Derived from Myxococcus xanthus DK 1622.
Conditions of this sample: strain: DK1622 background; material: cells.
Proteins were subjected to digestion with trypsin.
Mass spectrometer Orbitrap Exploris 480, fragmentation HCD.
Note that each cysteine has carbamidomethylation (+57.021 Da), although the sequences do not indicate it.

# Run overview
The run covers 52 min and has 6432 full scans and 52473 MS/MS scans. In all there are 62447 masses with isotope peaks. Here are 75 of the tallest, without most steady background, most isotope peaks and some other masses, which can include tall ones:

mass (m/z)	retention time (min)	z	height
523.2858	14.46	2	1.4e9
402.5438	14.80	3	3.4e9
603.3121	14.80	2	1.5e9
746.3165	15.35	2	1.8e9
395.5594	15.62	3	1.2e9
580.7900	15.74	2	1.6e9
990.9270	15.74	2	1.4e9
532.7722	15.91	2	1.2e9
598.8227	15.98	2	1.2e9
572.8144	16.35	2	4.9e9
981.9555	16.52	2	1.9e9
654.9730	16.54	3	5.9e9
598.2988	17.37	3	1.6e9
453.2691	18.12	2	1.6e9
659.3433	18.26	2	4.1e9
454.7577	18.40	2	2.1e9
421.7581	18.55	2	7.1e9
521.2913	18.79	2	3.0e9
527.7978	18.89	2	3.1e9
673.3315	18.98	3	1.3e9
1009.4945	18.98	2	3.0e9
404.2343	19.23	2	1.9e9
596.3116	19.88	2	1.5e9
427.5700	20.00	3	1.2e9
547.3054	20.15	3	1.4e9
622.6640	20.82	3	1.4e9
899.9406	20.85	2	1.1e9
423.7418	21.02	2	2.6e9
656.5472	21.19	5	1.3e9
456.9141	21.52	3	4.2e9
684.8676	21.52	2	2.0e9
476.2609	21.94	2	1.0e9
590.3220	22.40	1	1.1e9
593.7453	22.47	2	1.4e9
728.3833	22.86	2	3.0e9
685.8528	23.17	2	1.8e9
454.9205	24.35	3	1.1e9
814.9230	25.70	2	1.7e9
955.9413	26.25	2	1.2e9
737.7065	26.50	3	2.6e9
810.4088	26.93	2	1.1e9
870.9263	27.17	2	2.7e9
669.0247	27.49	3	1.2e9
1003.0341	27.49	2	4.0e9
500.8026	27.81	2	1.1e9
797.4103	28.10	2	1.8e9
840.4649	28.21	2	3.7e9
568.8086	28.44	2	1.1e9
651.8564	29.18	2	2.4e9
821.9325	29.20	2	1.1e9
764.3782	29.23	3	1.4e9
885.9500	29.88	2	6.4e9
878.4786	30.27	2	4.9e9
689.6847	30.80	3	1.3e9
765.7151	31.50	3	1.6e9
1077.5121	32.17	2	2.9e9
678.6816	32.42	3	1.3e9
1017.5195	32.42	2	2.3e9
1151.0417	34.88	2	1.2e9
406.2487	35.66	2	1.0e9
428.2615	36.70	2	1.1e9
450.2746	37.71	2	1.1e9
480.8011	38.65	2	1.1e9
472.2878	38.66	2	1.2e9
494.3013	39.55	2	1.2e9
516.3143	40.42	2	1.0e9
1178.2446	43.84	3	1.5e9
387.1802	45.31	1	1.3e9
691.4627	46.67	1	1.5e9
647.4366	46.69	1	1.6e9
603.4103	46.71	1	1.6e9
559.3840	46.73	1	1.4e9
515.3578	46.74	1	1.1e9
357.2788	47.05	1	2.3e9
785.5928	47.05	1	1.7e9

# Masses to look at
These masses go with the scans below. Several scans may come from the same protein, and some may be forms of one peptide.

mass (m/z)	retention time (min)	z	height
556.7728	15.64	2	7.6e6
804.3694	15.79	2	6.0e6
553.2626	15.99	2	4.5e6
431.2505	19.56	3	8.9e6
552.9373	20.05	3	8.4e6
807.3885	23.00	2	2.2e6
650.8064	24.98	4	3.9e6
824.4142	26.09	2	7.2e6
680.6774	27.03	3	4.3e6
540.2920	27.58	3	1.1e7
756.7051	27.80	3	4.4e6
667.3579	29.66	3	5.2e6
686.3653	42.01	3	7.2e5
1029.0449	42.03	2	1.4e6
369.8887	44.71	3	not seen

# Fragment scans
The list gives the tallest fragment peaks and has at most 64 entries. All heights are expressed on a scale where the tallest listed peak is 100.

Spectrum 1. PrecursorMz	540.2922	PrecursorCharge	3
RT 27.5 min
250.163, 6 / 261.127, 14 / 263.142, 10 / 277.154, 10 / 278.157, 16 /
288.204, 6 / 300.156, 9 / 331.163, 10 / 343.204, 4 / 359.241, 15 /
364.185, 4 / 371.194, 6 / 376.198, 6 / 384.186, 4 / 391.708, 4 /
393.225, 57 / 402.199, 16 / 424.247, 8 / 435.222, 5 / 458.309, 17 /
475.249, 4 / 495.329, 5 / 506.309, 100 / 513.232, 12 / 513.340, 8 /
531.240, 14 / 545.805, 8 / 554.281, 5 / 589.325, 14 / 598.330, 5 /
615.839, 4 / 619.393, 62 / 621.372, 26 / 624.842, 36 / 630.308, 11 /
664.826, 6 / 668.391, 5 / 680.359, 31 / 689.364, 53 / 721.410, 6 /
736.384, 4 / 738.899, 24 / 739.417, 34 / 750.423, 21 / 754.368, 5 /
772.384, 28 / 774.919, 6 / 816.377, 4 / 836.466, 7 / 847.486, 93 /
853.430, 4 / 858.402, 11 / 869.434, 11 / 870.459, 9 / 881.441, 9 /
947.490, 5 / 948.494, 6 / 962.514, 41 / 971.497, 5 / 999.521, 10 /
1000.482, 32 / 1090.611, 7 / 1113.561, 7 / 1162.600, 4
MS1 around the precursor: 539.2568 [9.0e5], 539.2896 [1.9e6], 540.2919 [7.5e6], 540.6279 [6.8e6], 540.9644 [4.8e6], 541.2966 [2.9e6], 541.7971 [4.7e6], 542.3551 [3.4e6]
Assignments: 506.309 y4, 847.486 y7, 619.393 y5, 393.225 y3, 689.364 y12^2+, 962.514 y8, 624.842 y11^2+, 1000.482 b10, 680.359 y12-H2O^2+, 772.384 b8, 738.899 y13^2+, 402.199 internal-ASKD, 589.325 y10^2+, 869.434 b9, 331.163 internal-SKD, 300.156 internal-AVE, 424.247 y7^2+, 545.805 y9^2+, 1113.561 b11, 1090.611 y9, 371.194 b4, 376.198 y3-NH3, 435.222 b9^2+, 754.368 b8-H2O, 615.839 y11-H2O^2+
Best hit: AAVEASKDPMILFAR - 0.99
Protein: Dipeptidyl-peptidase (MXAN_0870, Q1DDZ2)

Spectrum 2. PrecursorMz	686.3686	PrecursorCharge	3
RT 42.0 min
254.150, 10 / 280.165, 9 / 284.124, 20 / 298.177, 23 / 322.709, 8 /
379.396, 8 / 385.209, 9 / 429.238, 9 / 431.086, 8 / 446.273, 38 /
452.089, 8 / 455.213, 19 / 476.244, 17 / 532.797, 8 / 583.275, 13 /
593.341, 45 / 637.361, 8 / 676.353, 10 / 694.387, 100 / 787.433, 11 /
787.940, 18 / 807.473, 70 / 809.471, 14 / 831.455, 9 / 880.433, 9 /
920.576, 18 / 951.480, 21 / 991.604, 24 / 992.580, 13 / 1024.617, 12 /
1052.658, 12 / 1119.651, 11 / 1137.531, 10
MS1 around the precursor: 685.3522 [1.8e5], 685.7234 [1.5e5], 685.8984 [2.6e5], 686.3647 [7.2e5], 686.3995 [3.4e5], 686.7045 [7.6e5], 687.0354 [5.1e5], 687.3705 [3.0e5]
Assignments: 694.387 y6, 807.473 y7, 593.341 y5, 446.273 y4, 298.177 internal-PVT, 284.124 b3, 455.213 internal-PELD, 787.940 y14^2+ M+1, 583.275 internal-PELDQ, 787.433 y14^2+, 1119.651 y10, 280.165 internal-PVT-H2O
Best hit: DAPVTPELDQALLTFGLTR - 0.99
Protein: Dipeptidyl-peptidase (MXAN_0870, Q1DDZ2)

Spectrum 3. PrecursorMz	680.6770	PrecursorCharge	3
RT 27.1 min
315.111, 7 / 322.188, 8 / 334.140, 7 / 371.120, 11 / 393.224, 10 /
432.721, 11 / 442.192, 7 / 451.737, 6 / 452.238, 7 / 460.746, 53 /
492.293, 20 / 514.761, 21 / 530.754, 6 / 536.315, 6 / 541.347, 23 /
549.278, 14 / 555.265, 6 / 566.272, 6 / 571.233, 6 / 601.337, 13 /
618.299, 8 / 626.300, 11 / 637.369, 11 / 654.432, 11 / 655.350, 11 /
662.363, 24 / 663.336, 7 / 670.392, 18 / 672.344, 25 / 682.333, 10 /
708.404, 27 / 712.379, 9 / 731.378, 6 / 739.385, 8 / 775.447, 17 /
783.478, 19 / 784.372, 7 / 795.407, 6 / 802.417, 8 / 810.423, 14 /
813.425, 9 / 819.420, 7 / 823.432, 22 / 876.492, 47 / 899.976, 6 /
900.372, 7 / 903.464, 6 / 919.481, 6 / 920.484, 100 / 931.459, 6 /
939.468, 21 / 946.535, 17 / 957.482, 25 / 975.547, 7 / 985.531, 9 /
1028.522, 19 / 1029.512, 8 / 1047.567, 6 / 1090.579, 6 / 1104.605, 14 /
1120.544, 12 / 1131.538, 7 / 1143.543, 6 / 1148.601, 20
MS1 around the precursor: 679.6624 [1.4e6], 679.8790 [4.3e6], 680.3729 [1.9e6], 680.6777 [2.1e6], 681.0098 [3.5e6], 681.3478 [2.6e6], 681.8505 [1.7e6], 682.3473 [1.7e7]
Assignments: 920.484 y8, 460.746 y8^2+, 708.404 y6, 957.482 b10, 823.432 y7, 939.468 b10-H2O, 492.293 b5, 1120.544 b11, 655.350 b6, 637.369 y5, 393.224 b4, 712.379 b7, 813.425 b8, 322.188 b3, 903.464 y8-NH3, 451.737 y8-H2O^2+, 536.315 y4
Best hit: AHLAVYGTSGYPDATFTLR - 0.99
Protein: Dipeptidyl-peptidase (MXAN_0870, Q1DDZ2)

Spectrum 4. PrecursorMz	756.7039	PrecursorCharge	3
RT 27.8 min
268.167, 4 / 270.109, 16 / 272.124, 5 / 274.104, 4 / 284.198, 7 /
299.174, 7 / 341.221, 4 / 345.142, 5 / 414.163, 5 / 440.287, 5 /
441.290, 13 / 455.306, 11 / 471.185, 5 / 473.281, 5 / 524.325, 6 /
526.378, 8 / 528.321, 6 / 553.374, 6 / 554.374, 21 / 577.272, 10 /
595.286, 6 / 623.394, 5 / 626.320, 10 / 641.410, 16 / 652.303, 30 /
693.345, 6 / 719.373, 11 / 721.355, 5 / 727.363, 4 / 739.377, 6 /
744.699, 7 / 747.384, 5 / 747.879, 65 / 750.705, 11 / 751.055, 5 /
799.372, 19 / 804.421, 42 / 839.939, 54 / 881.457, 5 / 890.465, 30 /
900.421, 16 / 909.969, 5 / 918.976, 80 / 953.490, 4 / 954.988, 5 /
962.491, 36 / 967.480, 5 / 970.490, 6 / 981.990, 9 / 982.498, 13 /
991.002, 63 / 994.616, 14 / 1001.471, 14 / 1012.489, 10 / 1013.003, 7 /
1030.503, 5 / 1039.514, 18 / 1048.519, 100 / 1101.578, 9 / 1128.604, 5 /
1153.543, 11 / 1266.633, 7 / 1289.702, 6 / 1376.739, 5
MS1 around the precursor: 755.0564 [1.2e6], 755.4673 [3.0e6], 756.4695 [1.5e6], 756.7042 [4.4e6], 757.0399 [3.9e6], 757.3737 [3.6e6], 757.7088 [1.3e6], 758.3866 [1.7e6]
Assignments: 890.465 y17^2+, 652.303 y6, 799.372 y7, 900.421 y8, 1001.471 y9, 1153.543 b11, 750.705 p-NH3^3+, 577.272 b11^2+, 1012.489 y19^2+, 1266.633 b12, 595.286 y5, 954.988 y18^2+, 881.457 y17-H2O^2+
Best hit: GWDENGRPVAALTTFGGAYER via the M+1 peak - 0.90
Protein: Dipeptidyl-peptidase (MXAN_0870, Q1DDZ2)

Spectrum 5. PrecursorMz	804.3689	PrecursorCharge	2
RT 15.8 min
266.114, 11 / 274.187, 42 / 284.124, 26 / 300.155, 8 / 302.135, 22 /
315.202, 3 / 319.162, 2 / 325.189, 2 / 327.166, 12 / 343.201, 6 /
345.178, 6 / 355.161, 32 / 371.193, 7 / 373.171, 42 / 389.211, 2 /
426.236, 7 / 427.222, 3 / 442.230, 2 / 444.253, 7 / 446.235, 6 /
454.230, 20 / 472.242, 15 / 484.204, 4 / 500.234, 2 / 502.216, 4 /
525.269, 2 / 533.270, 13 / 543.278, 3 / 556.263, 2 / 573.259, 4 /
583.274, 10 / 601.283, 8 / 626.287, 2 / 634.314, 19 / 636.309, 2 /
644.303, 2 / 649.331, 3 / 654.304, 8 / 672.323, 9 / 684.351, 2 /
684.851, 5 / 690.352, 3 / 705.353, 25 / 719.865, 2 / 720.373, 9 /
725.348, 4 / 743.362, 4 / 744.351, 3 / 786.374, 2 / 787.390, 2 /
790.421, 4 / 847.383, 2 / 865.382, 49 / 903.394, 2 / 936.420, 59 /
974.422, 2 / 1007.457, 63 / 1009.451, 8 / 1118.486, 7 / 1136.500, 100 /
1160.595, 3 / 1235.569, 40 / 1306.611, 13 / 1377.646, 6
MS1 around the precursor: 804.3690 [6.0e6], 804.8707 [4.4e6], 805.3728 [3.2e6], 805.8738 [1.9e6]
Assignments: 1136.500 y11, 1007.457 y10, 936.420 y9, 865.382 y8, 274.187 y2, 373.171 b4, 1235.569 y12, 355.161 b4-H2O, 284.124 b3-H2O, 705.353 y7, 302.135 b3, 454.230 b5-H2O, 634.314 y6, 472.242 b5, 1306.611 y13, 533.270 y5, 583.274 b6-H2O, 672.323 b7, 300.155 internal-AVE, 601.283 b6, 654.304 b7-H2O, 1118.486 y11-H2O, 371.193 internal-AAVE, 446.235 y4, 1377.646 y14, 345.178 a4, 743.362 b8, 725.348 b8-H2O, 389.211 y3, 974.422 b10, 847.383 y8-H2O, 903.394 b9
Best hit: ETAAVEAACATSGDVR - 0.99
Protein: Dipeptidyl-peptidase (MXAN_0870, Q1DDZ2)

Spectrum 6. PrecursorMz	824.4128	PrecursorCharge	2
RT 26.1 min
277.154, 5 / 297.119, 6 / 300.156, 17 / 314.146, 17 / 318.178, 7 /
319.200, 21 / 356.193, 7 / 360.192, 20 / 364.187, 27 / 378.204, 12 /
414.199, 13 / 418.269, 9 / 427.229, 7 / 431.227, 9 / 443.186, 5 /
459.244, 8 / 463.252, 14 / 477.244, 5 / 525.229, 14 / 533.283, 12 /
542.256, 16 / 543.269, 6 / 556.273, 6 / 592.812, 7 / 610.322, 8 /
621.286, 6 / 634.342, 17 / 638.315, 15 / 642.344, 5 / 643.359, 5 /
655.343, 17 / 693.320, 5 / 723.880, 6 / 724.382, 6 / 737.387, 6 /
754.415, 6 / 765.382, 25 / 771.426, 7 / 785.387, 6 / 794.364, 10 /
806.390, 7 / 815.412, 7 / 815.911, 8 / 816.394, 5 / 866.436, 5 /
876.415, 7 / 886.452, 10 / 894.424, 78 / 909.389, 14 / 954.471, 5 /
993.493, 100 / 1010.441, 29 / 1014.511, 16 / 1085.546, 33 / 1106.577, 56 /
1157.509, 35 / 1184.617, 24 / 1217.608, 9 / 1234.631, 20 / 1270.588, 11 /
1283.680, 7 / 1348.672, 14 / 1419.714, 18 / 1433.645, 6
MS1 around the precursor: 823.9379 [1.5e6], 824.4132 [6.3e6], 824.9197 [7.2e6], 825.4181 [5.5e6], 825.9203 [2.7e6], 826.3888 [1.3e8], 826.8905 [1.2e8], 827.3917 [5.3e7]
Assignments: 993.493 y9, 894.424 y8, 1106.577 y10, 765.382 y7, 319.200 y3, 1234.631 y11, 1419.714 y13, 314.146 internal-ANQ, 655.343 b6, 300.156 b3, 634.342 y6, 542.256 b5, 638.315 b6-NH3, 1348.672 y12, 525.229 b5-NH3, 414.199 b4, 1217.608 y11-NH3, 418.269 y4, 815.911 p-NH3^2+, 876.415 y8-H2O, 427.229 internal-ANQL, 356.193 internal-NQL, 815.412 p-H2O^2+, 754.415 b7, 737.387 b7-NH3, 443.186 internal-EANQ, 866.436 b8-NH3
Best hit: VEANQLVEMTDVTAK - 0.99
Protein: Dipeptidyl-peptidase (MXAN_0870, Q1DDZ2)
Looks chimeric with: LTYLFTDTTDNSTR, 2+, precursor 824.39. Ions: 378.204 b3, 477.244 y4, 693.320 y6, 794.364 y7, 909.389 y8, 1010.441 y9, 1157.509 y10, 1270.588 y11

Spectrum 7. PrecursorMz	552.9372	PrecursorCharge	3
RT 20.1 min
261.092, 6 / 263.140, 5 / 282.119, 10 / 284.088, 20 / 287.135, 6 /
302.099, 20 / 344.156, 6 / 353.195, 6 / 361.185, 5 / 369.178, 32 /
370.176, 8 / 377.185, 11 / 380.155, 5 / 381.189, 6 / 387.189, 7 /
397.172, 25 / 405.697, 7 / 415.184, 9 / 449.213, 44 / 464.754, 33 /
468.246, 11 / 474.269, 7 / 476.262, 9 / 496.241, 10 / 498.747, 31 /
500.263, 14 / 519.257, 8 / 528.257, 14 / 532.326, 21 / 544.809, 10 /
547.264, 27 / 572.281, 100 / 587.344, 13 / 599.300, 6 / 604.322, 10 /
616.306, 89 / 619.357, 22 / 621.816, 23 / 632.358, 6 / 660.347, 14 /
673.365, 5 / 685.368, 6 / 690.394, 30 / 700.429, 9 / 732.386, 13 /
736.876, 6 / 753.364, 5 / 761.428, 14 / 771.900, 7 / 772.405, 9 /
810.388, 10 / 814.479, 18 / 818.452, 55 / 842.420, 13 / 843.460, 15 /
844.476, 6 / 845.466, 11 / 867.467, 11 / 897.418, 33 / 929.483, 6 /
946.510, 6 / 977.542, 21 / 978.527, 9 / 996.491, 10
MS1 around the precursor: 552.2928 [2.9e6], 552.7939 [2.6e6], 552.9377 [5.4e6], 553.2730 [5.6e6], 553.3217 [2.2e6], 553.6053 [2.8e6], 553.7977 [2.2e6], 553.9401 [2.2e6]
Assignments: 572.281 y11^2+, 616.306 y6, 449.213 y9^2+, 897.418 y9, 498.747 y10^2+, 547.264 p-NH3^3+, 397.172 b4-H2O, 621.816 y12^2+, 284.088 b3-H2O, 302.099 b3, 377.185 y7^2+, 496.241 b5-H2O, 810.388 y8, 282.119 internal-SGH, 996.491 y10, 415.184 b4, 519.257 y5, 387.189 a4, 405.697 y8^2+, 287.135 y2-NH3, 381.189 internal-VSGH, 753.364 y7
Best hit: EGDLVFVSGHPGGTER - 0.99
Protein: Dipeptidyl-peptidase (MXAN_0870, Q1DDZ2)
Looks chimeric with: KYNLLIGER, 2+, precursor 553.32. Ions: 361.185 y3, 474.269 y4, 814.479 y7, 977.542 y8

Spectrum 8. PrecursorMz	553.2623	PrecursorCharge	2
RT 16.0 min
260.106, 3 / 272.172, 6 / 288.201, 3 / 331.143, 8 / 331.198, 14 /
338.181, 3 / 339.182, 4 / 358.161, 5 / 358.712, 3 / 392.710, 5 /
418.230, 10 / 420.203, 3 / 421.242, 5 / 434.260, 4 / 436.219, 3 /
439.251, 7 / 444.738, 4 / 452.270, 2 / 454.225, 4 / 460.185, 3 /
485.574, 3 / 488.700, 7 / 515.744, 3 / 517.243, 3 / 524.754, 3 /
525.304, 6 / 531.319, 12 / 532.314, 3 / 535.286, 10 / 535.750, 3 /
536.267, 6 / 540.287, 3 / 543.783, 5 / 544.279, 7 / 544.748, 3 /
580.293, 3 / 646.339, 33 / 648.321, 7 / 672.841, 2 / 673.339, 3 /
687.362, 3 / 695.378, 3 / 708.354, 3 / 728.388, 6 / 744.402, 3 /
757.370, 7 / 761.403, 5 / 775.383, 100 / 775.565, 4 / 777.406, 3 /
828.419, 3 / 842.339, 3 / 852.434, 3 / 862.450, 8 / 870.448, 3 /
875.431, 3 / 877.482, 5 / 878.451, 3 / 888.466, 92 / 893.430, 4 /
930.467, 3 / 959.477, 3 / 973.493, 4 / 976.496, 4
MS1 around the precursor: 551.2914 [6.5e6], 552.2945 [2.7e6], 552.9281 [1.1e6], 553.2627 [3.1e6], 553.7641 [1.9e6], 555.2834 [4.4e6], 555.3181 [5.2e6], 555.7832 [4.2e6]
Assignments: 775.383 y7, 888.466 y8, 646.339 y6, 331.198 y3, 531.319 y5, 418.230 y4, 331.143 b3, 757.370 y7-H2O, 358.161 internal-IED, 444.738 y8^2+, 870.448 y8-H2O, 544.748 p-NH3^2+, 524.754 y9^2+, 515.744 y9-H2O^2+, 436.219 y8-NH3^2+, 460.185 b4
Best hit: GCIEDLSSPK - 0.99
Protein: Dipeptidyl-peptidase (MXAN_0870, Q1DDZ2)

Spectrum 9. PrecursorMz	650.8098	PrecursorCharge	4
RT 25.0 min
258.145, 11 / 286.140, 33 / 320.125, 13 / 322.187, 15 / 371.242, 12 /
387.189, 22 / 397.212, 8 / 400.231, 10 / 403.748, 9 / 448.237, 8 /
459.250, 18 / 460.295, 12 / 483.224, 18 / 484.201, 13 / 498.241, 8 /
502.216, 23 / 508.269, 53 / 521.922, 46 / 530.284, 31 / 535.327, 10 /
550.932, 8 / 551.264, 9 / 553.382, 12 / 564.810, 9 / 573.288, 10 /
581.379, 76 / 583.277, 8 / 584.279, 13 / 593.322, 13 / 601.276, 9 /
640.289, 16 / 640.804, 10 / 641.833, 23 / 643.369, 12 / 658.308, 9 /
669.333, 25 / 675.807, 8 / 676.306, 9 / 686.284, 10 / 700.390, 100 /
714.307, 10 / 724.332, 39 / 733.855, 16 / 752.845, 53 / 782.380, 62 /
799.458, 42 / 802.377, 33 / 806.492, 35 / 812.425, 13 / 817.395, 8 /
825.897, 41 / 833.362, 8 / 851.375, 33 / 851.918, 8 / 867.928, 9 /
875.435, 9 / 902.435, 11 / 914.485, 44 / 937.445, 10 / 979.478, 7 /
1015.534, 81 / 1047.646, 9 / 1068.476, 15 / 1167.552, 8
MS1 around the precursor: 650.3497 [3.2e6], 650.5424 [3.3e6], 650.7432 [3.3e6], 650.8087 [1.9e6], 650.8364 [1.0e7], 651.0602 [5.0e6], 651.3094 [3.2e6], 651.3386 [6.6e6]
Assignments: 782.380 y13^2+, 521.922 y13^3+, 825.897 y14^2+, 851.375 b9, 669.333 y11^2+, 733.855 y12^2+, 1068.476 y8, 584.279 y9^2+, 484.201 internal-MTNH, 937.445 y7, 551.264 y14^3+ M+1, 875.435 y15^2+, 1167.552 y9, 833.362 b9-H2O, 550.932 y14^3+, 448.237 y3, 397.212 internal-PEGL
Best hit: LAGGCSASFVSPEGLVMTNHHCIR - 0.90
Protein: Dipeptidyl-peptidase (MXAN_0870, Q1DDZ2)
Looks chimeric with: DGITDVGLAHFR, 2+, precursor 650.84. Ions: 286.140 b3, 322.187 y2, 387.189 b4, 459.250 y3, 502.216 b5, 530.284 y4, 643.369 y5, 658.308 b7, 700.390 y6, 799.458 y7, 914.485 y8, 1015.534 y9

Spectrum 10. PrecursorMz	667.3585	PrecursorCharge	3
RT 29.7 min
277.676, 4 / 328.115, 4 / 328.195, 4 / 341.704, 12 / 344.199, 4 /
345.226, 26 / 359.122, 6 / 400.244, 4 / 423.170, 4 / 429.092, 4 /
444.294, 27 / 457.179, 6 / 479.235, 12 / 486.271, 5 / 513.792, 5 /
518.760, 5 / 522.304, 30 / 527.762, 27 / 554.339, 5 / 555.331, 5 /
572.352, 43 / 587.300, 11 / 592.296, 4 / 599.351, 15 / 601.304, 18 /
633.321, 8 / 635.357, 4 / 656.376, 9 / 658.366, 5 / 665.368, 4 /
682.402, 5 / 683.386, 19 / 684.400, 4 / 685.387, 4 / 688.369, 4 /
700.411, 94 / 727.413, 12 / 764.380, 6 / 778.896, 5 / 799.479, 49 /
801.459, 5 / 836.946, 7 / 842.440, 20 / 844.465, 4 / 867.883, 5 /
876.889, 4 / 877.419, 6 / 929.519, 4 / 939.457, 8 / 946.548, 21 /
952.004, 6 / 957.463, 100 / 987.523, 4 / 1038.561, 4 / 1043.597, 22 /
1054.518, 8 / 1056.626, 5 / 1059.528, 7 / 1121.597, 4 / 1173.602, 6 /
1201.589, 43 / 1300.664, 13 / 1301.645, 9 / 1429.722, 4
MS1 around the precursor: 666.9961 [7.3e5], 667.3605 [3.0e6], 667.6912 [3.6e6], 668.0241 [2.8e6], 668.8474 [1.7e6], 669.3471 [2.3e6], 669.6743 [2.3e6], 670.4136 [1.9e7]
Assignments: 957.463 b9, 700.411 y6, 799.479 y7, 572.352 y5, 1201.589 b11, 522.304 y9^2+, 444.294 y4, 527.762 b10^2+, 345.226 y3, 1043.597 y9, 946.548 y8, 842.440 b8, 683.386 y6-NH3, 601.304 b11^2+, 599.351 b5, 1300.664 b12, 727.413 b7, 479.235 b9^2+, 656.376 b6, 939.457 b9-H2O, 1054.518 b10, 359.122 internal-GADD, 555.331 y5-NH3, 518.760 b10-H2O^2+, 486.271 b4, 513.792 y9-NH3^2+, 778.896 b14^2+, 929.519 y8-NH3, 344.199 internal-PFV, 400.244 y7^2+, 592.296 b11-H2O^2+, 328.115 internal-DDP, 328.195 y3-NH3
Best hit: VRETLGADDPFVQQVLGR - 0.99
Protein: Dipeptidyl-peptidase (MXAN_0870, Q1DDZ2)

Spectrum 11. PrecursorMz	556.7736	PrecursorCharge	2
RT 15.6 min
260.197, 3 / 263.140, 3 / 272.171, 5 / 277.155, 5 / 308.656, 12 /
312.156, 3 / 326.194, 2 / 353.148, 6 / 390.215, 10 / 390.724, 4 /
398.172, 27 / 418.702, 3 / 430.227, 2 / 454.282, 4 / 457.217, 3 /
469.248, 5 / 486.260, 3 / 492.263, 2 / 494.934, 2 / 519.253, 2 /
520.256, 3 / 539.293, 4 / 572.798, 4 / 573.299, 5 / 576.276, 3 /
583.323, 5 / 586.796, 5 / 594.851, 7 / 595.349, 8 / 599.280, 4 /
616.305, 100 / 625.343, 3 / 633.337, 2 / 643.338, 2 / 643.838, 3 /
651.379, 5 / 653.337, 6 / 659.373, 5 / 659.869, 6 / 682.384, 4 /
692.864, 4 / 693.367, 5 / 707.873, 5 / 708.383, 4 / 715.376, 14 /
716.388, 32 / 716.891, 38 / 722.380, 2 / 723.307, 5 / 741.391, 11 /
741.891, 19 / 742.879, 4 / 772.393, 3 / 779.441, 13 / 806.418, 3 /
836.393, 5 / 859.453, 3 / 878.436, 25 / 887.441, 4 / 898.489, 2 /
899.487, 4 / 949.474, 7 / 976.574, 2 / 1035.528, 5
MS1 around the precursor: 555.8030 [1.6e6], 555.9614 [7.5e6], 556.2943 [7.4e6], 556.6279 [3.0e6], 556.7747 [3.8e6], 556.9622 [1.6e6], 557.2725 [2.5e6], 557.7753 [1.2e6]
Assignments: 616.305 y5, 398.172 b3, 878.436 y7, 715.376 y6, 308.656 y5^2+, 390.215 y3, 949.474 y8, 599.280 y5-NH3, 263.140 internal-YV, 519.253 y4
Best hit: YAYVPETNR - 0.99
Protein: Dipeptidyl-peptidase (MXAN_0870, Q1DDZ2)

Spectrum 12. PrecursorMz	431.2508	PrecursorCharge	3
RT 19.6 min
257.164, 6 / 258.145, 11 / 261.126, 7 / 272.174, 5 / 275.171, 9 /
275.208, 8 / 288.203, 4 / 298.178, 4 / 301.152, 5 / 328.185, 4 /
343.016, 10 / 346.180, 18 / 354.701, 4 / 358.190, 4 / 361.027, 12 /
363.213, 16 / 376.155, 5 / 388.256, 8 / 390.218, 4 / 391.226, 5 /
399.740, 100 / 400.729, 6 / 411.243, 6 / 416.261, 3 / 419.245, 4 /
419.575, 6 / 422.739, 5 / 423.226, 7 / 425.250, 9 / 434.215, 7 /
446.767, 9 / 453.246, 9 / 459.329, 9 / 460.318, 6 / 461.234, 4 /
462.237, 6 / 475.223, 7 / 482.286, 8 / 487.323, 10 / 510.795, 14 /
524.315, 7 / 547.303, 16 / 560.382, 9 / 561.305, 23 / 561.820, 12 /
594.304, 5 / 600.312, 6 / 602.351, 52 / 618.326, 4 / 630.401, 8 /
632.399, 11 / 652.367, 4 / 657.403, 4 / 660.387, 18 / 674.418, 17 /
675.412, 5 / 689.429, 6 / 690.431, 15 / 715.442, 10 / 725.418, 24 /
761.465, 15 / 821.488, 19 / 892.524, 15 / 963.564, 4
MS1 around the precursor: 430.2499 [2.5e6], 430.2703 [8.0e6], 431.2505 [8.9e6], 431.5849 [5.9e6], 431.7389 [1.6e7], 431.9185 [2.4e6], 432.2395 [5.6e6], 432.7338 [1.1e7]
Assignments: 821.488 y7, 674.418 y6, 892.524 y8, 510.795 y10^2+, 453.246 b6-H2O, 459.329 y4, 446.767 y8^2+, 560.382 y5, 425.250 p-H2O^3+, 482.286 y9^2+, 275.208 y2, 411.243 y7^2+, 600.312 b7-H2O, 301.152 internal-TGAA, 618.326 b7, 963.564 y9
Best hit: GLTGAAFNTALKK - 0.99
Protein: Dipeptidyl-peptidase (MXAN_0870, Q1DDZ2)
Looks chimeric with: M(ox)IDVLQK, 2+, precursor 431.74. Ions: 261.126 b2, 275.171 y2, 376.155 b3, 388.256 y3, 475.223 b4, 487.323 y4, 602.351 y5

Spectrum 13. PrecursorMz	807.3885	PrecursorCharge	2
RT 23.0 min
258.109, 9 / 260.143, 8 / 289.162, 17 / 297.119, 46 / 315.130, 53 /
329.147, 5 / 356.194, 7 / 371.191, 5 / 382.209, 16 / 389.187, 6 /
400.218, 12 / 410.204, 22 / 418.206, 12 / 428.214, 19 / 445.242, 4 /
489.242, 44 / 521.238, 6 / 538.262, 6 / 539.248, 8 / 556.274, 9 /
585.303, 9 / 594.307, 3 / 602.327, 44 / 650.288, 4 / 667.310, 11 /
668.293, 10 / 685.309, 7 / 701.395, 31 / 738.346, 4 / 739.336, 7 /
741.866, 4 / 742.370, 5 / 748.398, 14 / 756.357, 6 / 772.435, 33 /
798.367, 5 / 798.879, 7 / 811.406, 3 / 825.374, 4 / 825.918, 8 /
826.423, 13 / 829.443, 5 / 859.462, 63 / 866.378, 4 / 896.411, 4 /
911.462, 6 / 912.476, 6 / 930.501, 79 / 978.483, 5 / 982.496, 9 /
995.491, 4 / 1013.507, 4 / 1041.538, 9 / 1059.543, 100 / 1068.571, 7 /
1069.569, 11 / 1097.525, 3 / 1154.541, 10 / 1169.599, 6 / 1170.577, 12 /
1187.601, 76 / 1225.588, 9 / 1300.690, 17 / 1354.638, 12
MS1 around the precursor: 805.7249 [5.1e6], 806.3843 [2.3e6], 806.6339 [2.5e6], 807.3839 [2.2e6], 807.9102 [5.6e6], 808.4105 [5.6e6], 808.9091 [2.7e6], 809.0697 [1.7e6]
Assignments: 748.398 y6, 1354.638 y12, 1154.541 y10, 1225.588 y11, 982.496 y8, 260.143 b2, 798.879 p-NH3^2+, 389.187 b3, 911.462 y7, 742.370 y13^2+ M+1, 741.866 y13^2+, 866.378 b8, 1097.525 y9
Best hit: MKEAGDAYPSELFR - 0.90
Protein: Dipeptidyl-peptidase (MXAN_0870, Q1DDZ2)

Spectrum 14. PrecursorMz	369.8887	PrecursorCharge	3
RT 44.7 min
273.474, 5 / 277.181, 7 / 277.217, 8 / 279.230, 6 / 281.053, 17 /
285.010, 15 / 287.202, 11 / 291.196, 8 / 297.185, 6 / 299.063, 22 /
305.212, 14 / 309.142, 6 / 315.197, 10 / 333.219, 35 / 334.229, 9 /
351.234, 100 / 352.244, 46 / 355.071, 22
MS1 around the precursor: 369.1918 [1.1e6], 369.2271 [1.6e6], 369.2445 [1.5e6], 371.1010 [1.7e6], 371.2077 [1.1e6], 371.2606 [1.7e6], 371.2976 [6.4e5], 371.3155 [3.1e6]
Assignments: nothing assigned
Best hit: none found

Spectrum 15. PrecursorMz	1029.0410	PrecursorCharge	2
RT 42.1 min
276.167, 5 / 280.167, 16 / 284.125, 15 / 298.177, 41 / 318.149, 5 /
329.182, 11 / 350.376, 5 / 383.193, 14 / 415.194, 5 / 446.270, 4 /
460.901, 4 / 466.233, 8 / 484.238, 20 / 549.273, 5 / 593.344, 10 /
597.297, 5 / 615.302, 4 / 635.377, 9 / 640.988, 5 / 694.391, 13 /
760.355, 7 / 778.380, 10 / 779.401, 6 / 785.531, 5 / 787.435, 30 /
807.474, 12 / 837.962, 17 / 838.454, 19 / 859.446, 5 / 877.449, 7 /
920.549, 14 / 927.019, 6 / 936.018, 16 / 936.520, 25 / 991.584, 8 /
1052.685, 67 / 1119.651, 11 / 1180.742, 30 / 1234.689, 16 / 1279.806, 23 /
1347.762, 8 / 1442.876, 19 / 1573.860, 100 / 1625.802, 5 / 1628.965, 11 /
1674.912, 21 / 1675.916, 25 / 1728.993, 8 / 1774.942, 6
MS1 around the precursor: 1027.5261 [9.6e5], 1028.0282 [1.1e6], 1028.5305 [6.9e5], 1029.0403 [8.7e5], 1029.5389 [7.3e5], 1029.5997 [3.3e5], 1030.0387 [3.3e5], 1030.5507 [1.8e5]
The same neutral mass as scan 2, at another charge and at about the same time. The peaks in common include that scan's b3, y4, y5, y6, y7, y10 and y14^2+.
Assignments: 1573.860 y14, 298.177 internal-PVT, 787.435 y14^2+, 936.520 y17^2+ M+1, 1675.916 y15 M+1, 1674.912 y15, 484.238 b5, 837.962 y15^2+, 936.018 y17^2+, 280.167 internal-PVT-H2O, 1234.689 y11, 284.125 b3, 920.549 y8, 383.193 b4, 694.391 y6, 807.474 y7, 1119.651 y10, 593.344 y5, 1347.762 y12, 466.233 b5-H2O, 991.584 y9, 927.019 y17-H2O^2+, 276.167 y2, 446.270 y4
Best hit: DAPVTPELDQALLTFGLTR - 0.90
Protein: Dipeptidyl-peptidase (MXAN_0870, Q1DDZ2)

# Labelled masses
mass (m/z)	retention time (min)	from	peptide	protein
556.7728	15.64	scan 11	YAYVPETNR	Dipeptidyl-peptidase (Q1DDZ2)
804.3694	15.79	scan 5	ETAAVEAACATSGDVR	Dipeptidyl-peptidase (Q1DDZ2)
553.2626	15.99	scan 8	GCIEDLSSPK	Dipeptidyl-peptidase (Q1DDZ2)
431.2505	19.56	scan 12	GLTGAAFNTALKK	Dipeptidyl-peptidase (Q1DDZ2)
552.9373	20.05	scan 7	EGDLVFVSGHPGGTER	Dipeptidyl-peptidase (Q1DDZ2)
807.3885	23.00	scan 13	MKEAGDAYPSELFR	Dipeptidyl-peptidase (Q1DDZ2)
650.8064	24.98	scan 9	LAGGCSASFVSPEGLVMTNHHCIR	Dipeptidyl-peptidase (Q1DDZ2)
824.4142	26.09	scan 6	VEANQLVEMTDVTAK	Dipeptidyl-peptidase (Q1DDZ2)
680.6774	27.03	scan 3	AHLAVYGTSGYPDATFTLR	Dipeptidyl-peptidase (Q1DDZ2)
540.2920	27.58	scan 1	AAVEASKDPMILFAR	Dipeptidyl-peptidase (Q1DDZ2)
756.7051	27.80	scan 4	GWDENGRPVAALTTFGGAYER via the M+1 peak	Dipeptidyl-peptidase (Q1DDZ2)
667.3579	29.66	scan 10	VRETLGADDPFVQQVLGR	Dipeptidyl-peptidase (Q1DDZ2)
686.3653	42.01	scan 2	DAPVTPELDQALLTFGLTR	Dipeptidyl-peptidase (Q1DDZ2)
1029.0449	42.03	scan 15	DAPVTPELDQALLTFGLTR	Dipeptidyl-peptidase (Q1DDZ2)
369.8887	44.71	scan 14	not assigned	-

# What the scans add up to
- Scans 1, 2, 3, 4, 5, 6, 7, 8, 9, 10, 11, 12, 13 and 15: 13 peptides of Dipeptidyl-peptidase (MXAN_0870, Q1DDZ2). These scans cover residues 56-89, 111-125, 132-160, 239-254, 371-384, 422-458, 489-503, 534-552, 560-580 and 646-654 of its 692 residues.